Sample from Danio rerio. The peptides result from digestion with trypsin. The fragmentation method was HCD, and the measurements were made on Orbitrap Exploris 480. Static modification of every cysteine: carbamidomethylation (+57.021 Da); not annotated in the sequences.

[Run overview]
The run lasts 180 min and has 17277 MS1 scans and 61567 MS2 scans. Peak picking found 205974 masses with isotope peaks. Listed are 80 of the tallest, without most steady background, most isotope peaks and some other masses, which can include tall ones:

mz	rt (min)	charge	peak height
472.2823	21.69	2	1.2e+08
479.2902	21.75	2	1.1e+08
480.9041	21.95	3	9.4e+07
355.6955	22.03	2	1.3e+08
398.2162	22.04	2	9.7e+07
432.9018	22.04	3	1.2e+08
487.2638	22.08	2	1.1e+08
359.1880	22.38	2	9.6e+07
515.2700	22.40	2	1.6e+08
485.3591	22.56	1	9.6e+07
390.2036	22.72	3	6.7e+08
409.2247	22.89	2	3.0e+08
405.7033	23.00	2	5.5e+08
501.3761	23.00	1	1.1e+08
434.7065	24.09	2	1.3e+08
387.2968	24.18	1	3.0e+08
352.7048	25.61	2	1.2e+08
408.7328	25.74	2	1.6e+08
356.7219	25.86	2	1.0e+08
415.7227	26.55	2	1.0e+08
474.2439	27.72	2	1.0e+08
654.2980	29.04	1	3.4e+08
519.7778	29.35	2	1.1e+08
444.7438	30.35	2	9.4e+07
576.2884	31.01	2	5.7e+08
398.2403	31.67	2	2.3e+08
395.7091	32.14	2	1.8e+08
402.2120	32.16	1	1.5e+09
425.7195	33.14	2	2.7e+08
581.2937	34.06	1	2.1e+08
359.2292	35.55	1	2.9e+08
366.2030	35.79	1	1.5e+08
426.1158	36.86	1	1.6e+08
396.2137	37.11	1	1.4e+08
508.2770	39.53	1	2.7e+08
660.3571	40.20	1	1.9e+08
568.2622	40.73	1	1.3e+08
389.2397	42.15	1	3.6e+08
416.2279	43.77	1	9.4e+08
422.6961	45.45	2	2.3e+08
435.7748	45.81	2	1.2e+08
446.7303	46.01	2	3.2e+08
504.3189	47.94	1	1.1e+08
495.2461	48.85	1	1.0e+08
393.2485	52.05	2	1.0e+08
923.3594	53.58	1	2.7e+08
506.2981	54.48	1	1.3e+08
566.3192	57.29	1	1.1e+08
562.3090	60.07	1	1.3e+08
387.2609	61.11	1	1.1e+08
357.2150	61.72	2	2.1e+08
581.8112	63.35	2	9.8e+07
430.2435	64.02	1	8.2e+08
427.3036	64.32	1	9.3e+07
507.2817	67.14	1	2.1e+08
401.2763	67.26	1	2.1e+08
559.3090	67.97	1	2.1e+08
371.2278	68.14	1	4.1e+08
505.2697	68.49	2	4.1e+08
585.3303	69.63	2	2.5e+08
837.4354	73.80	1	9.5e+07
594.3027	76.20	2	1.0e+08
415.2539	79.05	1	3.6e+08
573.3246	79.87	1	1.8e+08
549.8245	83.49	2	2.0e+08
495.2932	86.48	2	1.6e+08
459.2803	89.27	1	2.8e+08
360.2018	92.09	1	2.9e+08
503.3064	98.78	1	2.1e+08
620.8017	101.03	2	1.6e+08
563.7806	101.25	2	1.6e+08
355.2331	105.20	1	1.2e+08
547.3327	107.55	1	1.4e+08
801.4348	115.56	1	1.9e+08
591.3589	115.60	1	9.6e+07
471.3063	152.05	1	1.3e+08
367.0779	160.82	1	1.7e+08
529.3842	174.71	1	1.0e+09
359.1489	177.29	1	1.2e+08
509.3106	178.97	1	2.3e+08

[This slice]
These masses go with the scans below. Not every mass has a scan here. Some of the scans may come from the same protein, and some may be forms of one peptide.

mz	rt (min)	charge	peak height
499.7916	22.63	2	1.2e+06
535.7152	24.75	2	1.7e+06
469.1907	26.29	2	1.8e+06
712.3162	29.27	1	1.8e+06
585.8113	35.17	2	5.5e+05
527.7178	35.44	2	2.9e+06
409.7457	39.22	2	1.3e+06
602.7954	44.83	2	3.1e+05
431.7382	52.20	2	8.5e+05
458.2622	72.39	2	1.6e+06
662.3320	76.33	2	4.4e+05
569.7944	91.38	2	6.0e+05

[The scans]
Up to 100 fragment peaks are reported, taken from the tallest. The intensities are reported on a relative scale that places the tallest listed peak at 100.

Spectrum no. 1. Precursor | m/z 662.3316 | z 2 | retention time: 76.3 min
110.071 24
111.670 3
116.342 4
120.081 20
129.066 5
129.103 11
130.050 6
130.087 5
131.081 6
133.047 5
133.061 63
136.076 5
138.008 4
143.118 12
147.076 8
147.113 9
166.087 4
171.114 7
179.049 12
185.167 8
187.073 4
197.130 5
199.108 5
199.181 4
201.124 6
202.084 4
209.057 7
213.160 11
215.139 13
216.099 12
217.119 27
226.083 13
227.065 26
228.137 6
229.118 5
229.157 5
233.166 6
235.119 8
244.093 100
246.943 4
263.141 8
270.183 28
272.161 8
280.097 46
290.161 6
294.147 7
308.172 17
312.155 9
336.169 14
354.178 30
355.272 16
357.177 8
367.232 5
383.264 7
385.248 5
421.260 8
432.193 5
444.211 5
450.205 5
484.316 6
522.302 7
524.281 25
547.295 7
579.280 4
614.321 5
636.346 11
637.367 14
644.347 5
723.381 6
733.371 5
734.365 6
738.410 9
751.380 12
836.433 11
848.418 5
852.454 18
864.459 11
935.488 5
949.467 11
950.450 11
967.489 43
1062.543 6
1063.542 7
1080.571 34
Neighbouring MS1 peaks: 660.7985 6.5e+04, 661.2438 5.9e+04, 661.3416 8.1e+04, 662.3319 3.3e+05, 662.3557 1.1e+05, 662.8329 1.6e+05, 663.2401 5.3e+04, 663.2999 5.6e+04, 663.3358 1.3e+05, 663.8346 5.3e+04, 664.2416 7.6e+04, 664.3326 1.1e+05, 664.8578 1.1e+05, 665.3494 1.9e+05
Annotated peaks: y2+ +PT (217.12); y3+ +H (354.18); y5+ +GI (524.28); y6+ +I (637.37); y7+ +T (738.41); y8+ +N (852.45); y9+ +D (967.49); y10+ +L (1080.57); b2+ +DQ (244.09); b3+ +L (357.18); y2-H2O+ (199.11); y3-H2O+ (336.17); y9-H2O+ (949.47); y9-NH3+ (950.45); y10-NH3+ (1063.54); b2-H2O+ (226.08); b2-NH3+ (227.07); a2+ (216.10); internal-IG-CO (143.12); internal-IG (171.11); internal-TI-H2O (197.13); internal-LD-CO (201.12); internal-TI (215.14); internal-LD (229.12); internal-HP (235.12); internal-TIG (272.16); internal-GIH (308.17); internal-TIGI (385.25); internal-LDNT (444.21); imm H (110.07)
Candidate sequences:
- DQLDNTIGIHPT, probability 99%
Protein: thioredoxin-disulfide reductase (NADPH) (txnrd3, A0A8M1PCD1)

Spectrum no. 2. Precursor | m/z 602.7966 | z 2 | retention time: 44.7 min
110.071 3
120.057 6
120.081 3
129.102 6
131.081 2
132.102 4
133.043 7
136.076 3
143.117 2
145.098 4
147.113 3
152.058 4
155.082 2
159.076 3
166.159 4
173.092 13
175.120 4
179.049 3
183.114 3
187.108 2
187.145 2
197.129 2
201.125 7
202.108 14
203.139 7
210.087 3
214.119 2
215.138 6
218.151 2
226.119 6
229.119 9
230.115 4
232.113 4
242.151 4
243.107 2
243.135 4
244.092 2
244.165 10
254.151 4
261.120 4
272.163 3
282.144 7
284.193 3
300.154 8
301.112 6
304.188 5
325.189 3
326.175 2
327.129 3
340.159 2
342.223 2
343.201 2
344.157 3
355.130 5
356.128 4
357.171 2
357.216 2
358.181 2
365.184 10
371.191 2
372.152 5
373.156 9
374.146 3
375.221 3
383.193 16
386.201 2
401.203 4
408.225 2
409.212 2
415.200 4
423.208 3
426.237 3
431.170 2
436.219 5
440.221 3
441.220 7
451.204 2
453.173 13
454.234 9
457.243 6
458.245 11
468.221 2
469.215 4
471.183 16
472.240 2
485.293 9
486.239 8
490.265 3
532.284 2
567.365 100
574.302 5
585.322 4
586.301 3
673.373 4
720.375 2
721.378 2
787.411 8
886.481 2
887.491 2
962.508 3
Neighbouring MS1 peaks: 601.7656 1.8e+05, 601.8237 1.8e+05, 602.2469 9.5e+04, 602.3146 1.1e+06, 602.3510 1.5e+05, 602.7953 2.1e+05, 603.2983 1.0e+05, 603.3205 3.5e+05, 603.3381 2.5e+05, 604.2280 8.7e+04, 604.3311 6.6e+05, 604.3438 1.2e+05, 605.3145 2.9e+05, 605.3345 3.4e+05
Annotated peaks: y1+ +K (147.11); y2+ +P (244.17); y5+ +GCI (574.30); y6+ +V (673.37); y7+ +N (787.41); y8+ +V (886.48); b2+ +GT (159.08); y1-H2O+ (129.10); a2+ (131.08); imm C(cam) (133.04); y8+ isotope (887.49)
Candidate sequences:
- GTCVNVGCIPK, probability 85%
- anything else, probability 15%
Protein: thioredoxin-disulfide reductase (NADPH) (txnrd3, A0A8M1PCD1)

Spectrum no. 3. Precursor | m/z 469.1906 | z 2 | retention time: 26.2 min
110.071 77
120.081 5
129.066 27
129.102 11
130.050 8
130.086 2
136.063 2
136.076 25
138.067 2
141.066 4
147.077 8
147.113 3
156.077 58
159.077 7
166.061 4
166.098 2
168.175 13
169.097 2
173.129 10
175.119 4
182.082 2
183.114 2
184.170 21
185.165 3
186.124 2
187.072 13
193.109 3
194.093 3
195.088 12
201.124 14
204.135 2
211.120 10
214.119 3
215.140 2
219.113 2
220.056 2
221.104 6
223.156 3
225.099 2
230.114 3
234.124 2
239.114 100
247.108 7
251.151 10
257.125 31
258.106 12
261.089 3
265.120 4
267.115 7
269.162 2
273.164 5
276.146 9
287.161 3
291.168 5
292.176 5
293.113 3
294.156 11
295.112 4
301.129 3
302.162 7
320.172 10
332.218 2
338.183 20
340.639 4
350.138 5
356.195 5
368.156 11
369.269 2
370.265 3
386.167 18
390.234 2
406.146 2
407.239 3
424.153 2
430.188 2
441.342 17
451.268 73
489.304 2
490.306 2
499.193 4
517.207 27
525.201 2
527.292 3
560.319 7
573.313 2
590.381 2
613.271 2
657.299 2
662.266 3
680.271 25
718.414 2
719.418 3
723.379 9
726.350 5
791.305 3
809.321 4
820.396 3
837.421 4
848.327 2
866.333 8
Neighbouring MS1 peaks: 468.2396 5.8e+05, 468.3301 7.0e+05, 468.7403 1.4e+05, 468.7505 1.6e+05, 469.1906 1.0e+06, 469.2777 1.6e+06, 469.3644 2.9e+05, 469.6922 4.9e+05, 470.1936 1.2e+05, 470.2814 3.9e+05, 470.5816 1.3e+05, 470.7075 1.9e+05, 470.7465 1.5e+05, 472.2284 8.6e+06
Annotated peaks: y1+ +H (156.08); y2+ +T (257.13); y3+ +E (386.17); y4+ +M (517.21); y5+ +Y (680.27); y5++ (340.64); y6+ +E (809.32); y7+ +G (866.33); b2+ +AG (129.07); b3+ +E (258.11); y1-H2O+ (138.07); y2-H2O+ (239.11); y3-H2O+ (368.16); y4-H2O+ (499.19); y5-H2O+ (662.27); y6-H2O+ (791.31); y7-H2O+ (848.33); a3+ (230.11); internal-GE-CO (159.08); internal-GE (187.07); internal-ME (261.09); internal-EY-CO (265.12); internal-YM-CO (267.12); internal-EY (293.11); internal-YM (295.11); internal-GEY (350.14); internal-EYM-H2O (406.15); internal-EYM (424.15); internal-YMET (525.20); imm H (110.07); imm Y (136.08)
Candidate sequences:
- AGEYMETH, probability 99%
Protein: thioredoxin-disulfide reductase (NADPH) (txnrd3, A0A8M1PCD1)

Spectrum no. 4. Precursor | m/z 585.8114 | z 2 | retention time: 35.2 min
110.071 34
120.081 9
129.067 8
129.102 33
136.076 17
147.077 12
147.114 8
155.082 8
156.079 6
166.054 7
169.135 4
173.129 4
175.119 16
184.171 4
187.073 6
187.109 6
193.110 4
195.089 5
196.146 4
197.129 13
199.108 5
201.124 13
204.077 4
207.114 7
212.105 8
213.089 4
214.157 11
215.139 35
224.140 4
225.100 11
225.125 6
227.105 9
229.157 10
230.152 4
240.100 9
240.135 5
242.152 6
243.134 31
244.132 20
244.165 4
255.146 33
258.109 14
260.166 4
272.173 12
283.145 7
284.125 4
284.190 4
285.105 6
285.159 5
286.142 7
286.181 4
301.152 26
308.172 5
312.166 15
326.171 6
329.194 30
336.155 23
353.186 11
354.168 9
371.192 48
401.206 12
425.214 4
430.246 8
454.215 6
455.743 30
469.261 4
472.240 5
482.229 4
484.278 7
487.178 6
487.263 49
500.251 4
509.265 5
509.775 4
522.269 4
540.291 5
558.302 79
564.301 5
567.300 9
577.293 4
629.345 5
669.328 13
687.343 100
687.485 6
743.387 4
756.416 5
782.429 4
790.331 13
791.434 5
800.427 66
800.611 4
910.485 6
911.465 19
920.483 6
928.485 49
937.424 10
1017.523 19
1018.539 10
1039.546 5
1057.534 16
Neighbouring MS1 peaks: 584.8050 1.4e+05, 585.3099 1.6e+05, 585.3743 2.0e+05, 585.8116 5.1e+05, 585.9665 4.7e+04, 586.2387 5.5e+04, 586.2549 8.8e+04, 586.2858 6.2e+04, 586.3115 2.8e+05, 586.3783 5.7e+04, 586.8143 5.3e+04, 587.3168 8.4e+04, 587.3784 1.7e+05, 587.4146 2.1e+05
Annotated peaks: y1+ +R (175.12); y3+ +PG (329.19); y4+ +T (430.25); y5+ +G (487.26); y5++ (244.13); y6+ +A (558.30); y7+ +E (687.34); y8+ +L (800.43); y9+ +Q (928.49); y10+ +E (1057.53); b2+ +IE (243.13); b3+ +Q (371.19); b4+ +L (484.28); y3-NH3+ (312.17); y6-H2O+ (540.29); y7-H2O+ (669.33); y9-NH3+ (911.47); y9-H2O++ (455.74); b2-H2O+ (225.13); b3-H2O+ (353.19); b3-NH3+ (354.17); a2+ (215.14); precursor-NH3++ (577.29); internal-AG (129.07); internal-PG (155.08); internal-TP (199.11); internal-QL-CO (214.16); internal-EQ-H2O (240.10); internal-QL (242.15); internal-EQ (258.11)
Candidate sequences:
- IEQLEAGTPGR, probability 98%
Protein: thioredoxin-disulfide reductase (NADPH) (txnrd3, A0A8M1PCD1)

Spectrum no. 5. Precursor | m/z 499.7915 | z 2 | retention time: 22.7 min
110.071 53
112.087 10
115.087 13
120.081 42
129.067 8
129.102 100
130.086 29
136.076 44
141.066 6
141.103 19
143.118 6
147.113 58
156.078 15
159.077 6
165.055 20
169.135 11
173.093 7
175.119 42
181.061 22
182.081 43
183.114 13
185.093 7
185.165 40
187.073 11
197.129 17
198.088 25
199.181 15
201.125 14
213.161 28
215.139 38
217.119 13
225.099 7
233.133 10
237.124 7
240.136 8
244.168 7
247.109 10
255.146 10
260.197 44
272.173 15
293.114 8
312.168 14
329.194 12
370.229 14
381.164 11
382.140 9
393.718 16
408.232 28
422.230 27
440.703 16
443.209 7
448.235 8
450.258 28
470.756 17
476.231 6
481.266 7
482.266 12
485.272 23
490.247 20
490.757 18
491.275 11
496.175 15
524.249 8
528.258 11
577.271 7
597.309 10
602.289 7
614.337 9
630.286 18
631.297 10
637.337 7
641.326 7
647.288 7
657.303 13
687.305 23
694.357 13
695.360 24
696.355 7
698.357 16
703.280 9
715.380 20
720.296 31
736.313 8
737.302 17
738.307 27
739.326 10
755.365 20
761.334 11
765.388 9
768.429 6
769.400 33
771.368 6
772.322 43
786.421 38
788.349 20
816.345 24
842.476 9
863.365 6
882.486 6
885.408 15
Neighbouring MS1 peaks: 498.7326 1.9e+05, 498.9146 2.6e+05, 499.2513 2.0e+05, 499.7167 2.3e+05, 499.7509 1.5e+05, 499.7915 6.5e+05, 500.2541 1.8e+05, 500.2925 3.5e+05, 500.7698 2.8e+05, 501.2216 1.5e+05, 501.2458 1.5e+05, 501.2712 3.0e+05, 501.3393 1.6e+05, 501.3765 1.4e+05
Annotated peaks: y1+ +R (175.12); y2+ +P (272.17); y5+ +GER (614.34); y6+ +T (715.38); y7+ +A (786.42); y7++ (393.72); y8++ +L (450.26); b2+ +VL (213.16); y2-NH3+ (255.15); y5-NH3+ (597.31); y6-NH3+ (698.36); y7-NH3+ (769.40); y8-NH3+ (882.49); a2+ (185.17); precursor-NH3++ (491.28); imm R-NH3 (112.09)
Candidate sequences:
- VLATGERPR, probability 99%
Protein: thioredoxin-disulfide reductase (NADPH) (txnrd3, A0A8M1PCD1)

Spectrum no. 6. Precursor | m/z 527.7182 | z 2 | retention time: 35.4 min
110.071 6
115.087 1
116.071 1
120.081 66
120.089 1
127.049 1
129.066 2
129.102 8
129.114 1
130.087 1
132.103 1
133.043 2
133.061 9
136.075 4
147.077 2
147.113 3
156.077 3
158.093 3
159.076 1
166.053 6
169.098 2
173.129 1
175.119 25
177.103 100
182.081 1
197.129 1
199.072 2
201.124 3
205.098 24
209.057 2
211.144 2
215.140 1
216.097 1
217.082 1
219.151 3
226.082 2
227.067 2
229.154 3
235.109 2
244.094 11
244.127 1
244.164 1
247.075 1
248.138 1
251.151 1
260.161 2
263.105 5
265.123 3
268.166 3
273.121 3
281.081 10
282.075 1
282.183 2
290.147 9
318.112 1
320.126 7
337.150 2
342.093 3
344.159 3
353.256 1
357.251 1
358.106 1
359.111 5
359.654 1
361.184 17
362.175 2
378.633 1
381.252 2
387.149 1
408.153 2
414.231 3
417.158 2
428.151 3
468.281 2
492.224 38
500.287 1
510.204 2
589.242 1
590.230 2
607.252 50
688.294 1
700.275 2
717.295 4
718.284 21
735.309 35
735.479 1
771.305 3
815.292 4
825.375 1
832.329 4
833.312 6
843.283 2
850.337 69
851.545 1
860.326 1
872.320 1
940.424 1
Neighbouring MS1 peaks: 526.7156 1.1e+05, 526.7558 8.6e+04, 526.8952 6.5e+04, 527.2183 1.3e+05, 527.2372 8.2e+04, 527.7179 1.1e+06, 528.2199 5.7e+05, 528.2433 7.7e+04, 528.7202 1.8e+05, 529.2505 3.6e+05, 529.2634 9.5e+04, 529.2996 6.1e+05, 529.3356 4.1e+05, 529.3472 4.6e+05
Annotated peaks: y1+ +R (175.12); y2+ +D (290.15); y3+ +A (361.18); y4+ +M (492.22); y5+ +D (607.25); y6+ +Q (735.31); y7+ +D (850.34); b2+ +GF (205.10); b3+ +D (320.13); y1-NH3+ (158.09); y2-NH3+ (273.12); y3-NH3+ (344.16); y5-H2O+ (589.24); y5-NH3+ (590.23); y6-H2O+ (717.30); y6-NH3+ (718.28); y7-H2O+ (832.33); y7-NH3+ (833.31); y7-NH3++ (417.16); a2+ (177.10); internal-DQ-CO (216.10); internal-FD-CO (235.11); internal-DQ (244.09); internal-DM (247.08); internal-FD (263.11); internal-DMA (318.11); imm F (120.08); imm R (129.11)
Candidate sequences:
- GFDQDMADR, probability 99%
Protein: thioredoxin-disulfide reductase (NADPH) (txnrd3, A0A8M1PCD1)

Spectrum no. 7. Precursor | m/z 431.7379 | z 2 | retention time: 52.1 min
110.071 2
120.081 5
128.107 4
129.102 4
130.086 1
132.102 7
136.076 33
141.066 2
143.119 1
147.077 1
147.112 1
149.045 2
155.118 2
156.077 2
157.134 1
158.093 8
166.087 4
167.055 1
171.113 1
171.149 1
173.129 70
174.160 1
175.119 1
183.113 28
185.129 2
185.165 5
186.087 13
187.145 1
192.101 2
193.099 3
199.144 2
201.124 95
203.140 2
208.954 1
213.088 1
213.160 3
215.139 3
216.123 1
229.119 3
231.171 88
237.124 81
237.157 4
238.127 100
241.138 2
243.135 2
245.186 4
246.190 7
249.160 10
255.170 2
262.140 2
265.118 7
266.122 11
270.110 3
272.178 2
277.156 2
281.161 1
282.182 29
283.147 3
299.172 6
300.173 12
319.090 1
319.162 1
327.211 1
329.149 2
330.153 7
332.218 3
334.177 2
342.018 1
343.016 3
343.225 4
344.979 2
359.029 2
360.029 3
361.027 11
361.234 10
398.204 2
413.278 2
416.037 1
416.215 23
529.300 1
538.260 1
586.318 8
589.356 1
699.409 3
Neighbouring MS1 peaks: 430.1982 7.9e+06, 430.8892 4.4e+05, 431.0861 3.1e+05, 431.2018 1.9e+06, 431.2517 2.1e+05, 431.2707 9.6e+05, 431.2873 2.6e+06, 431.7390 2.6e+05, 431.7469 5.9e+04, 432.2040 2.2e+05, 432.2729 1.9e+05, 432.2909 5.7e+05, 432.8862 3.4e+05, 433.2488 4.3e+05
Annotated peaks: y1+ +K (147.11); y2+ +D (262.14); y3+ +G (319.16); y4+ +P (416.22); y5+ +I (529.30); y6+ +G (586.32); y7+ +L (699.41); b2+ +YL (277.16); b3+ +G (334.18); y1-H2O+ (129.10); y1-NH3+ (130.09); y4-H2O+ (398.20); a2+ (249.16); imm Y (136.08)
Candidate sequences:
- YLGIPGDK, probability 90%
Protein: thioredoxin-disulfide reductase (NADPH) (txnrd3, A0A8M1PCD1)

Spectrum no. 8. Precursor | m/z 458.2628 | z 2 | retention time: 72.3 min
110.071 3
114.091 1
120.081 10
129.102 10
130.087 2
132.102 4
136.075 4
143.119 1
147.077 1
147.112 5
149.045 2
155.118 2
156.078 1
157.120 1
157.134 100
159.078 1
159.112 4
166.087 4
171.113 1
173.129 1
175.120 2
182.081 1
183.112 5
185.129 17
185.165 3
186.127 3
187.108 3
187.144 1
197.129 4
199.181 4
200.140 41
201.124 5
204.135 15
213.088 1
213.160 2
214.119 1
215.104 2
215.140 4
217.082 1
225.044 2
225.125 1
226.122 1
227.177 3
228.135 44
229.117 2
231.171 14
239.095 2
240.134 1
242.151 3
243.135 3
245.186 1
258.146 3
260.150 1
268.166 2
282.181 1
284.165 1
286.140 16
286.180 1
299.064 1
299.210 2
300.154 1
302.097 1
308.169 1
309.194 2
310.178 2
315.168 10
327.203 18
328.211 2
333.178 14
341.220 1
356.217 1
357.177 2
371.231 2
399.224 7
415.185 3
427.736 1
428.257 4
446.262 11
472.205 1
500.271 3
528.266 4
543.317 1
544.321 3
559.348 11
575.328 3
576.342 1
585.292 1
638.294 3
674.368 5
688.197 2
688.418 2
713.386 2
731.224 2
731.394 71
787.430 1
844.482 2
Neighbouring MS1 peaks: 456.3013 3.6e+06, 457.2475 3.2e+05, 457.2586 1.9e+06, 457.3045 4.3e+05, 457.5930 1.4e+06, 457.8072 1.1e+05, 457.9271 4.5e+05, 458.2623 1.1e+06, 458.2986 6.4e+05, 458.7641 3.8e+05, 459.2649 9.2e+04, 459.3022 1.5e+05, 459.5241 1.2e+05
Annotated peaks: y1+ +K (147.11); y2+ +G (204.14); y3+ +E (333.18); y4+ +L (446.26); y5+ +I (559.35); y6+ +D (674.37); y7+ +G (731.39); y8+ +I (844.48); b2+ +AI (185.13); b3+ +G (242.15); b4+ +D (357.18); y1-H2O+ (129.10); y1-NH3+ (130.09); y2-NH3+ (187.11); y3-H2O+ (315.17); y4-H2O+ (428.26); y7-H2O+ (713.39); a2+ (157.13); internal-IG-CO (143.12); internal-IG (171.11); internal-IL-CO (199.18); internal-DI-CO (201.12); internal-LE-CO (215.14); internal-LE-H2O (225.13); internal-IL (227.18); internal-DI (229.12); internal-LE (243.14); internal-IGD (286.14); internal-LEG (300.15); internal-ILE (356.22); internal-IGDI (399.22)
Candidate sequences:
- AIGDILEGK, probability 99%
Protein: thioredoxin-disulfide reductase (NADPH) (txnrd3, A0A8M1PCD1)

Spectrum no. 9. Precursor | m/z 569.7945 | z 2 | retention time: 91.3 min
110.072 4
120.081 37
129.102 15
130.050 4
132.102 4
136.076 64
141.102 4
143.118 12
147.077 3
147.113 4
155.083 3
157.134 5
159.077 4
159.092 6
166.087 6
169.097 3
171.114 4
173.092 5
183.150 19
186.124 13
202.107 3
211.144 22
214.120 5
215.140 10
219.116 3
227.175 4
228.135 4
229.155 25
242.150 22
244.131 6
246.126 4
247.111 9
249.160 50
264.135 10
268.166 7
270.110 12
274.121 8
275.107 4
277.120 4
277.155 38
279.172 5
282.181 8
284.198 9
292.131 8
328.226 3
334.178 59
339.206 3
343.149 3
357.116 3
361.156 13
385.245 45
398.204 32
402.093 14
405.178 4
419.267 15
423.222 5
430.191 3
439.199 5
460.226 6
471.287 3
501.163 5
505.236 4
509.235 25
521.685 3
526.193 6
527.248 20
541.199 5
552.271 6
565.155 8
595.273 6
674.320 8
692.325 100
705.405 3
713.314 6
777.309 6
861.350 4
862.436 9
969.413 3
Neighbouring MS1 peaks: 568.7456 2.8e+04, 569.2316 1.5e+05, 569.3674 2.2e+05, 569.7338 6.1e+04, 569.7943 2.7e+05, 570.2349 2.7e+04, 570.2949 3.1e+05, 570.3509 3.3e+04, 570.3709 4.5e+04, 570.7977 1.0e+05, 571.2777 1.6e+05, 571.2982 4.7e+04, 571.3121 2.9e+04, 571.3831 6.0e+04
Compared with scan 7, the neutral mass is about 276.11 Da heavier. Shared peaks include that scan's b2+ and b3+. Shifted by that mass: scan 7's y1+ to 423.22 (y3+ here), y3+ to 595.27 (y5+ here), y4+ to 692.33 (y6+ here), y6+ to 862.44 (y8+ here).
Annotated peaks: y1+ +F (166.09); y3+ +KE (423.22); y5+ +GD (595.27); y6+ +P (692.33); y8+ +GI (862.44); b2+ +YL (277.16); b3+ +G (334.18); y2-H2O+ (277.12); y6-H2O+ (674.32); a2+ (249.16); internal-LG-CO (143.12); internal-PG (155.08); internal-LG (171.11); internal-IP-CO (183.15); internal-IP (211.14); internal-DK (244.13); internal-GIP (268.17); internal-PGD (270.11); internal-LGI (284.20); internal-PGDK (398.20); internal-GDKE (430.19); internal-PGDKE (527.25); imm F (120.08); imm Y (136.08)
Candidate sequences:
- YLGIPGDKEF, probability 99%
Protein: thioredoxin-disulfide reductase (NADPH) (txnrd3, A0A8M1PCD1)

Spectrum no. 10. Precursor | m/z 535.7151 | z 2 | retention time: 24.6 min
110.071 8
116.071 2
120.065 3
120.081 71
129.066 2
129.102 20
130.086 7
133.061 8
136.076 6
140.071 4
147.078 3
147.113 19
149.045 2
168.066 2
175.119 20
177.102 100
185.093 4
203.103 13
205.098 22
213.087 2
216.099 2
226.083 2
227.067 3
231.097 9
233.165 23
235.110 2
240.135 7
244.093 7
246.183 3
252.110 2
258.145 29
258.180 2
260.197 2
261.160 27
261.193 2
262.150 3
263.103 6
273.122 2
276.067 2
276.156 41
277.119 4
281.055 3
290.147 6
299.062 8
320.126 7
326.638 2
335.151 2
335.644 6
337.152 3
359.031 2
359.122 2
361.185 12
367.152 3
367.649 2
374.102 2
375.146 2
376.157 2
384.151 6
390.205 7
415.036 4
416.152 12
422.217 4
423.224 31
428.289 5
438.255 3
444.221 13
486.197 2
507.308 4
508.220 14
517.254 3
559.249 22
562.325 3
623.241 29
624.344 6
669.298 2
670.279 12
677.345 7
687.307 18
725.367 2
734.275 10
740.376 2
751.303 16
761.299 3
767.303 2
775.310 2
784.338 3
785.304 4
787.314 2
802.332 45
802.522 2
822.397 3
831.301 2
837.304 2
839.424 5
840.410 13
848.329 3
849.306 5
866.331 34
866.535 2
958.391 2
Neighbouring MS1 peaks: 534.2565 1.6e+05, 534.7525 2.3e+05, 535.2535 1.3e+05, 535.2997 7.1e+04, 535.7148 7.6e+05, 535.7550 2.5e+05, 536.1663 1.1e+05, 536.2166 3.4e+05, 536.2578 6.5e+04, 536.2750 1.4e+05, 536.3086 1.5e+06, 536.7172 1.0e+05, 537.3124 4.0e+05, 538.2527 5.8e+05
Against scan 6, this peptide measures about 15.99 Da heavier. Shared peaks include that scan's b2+, b3+, y1+, y2+ and y3+. Shifted by that mass: that scan's y4+ to 508.22, y5+ to 623.24, y6+ to 751.30, y7+ to 866.33.
Annotated peaks: y1+ +R (175.12); y2+ +D (290.15); y3+ +A (361.19); y4+ +M[+15.9949] (508.22); y5+ +D (623.24); y6+ +Q (751.30); y6++ (376.16); y7+ +D (866.33); b2+ +GF (205.10); b3+ +D (320.13); y2-NH3+ (273.12); y4-CH4SO+ (444.22); y5-CH4SO+ (559.25); y6-CH4SO+ (687.31); y6-NH3+ (734.28); y6-H2O++ (367.15); y6-NH3++ (367.65); y7-CH4SO+ (802.33); y7-H2O+ (848.33); y7-NH3+ (849.31); a2+ (177.10); internal-DQD (359.12); imm F (120.08)
Candidate sequences:
- GFDQDM[+15.9949]ADR, probability 99%
Protein: thioredoxin-disulfide reductase (NADPH) (txnrd3, A0A8M1PCD1)

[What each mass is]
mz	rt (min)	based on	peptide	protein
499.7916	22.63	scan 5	VLATGERPR	txnrd3
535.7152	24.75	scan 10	GFDQDM[+15.9949]ADR	txnrd3
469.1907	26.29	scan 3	AGEYMETH	txnrd3
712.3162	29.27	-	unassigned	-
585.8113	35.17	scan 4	IEQLEAGTPGR	txnrd3
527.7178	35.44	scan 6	GFDQDMADR	txnrd3
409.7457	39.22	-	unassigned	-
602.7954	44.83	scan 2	GTCVNVGCIPK	txnrd3
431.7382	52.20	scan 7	YLGIPGDK	txnrd3
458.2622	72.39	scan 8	AIGDILEGK	txnrd3
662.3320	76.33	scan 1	DQLDNTIGIHPT	txnrd3
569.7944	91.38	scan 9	YLGIPGDKEF	txnrd3

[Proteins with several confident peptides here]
- Scans 1, 2, 3, 4, 5, 6, 7, 8, 9 and 10: 9 peptides of thioredoxin-disulfide reductase (NADPH) (txnrd3, A0A8M1PCD1). These scans cover residues 160-170, 261-279, 330-346, 359-369, 434-442 and 566-577 of its 602 residues.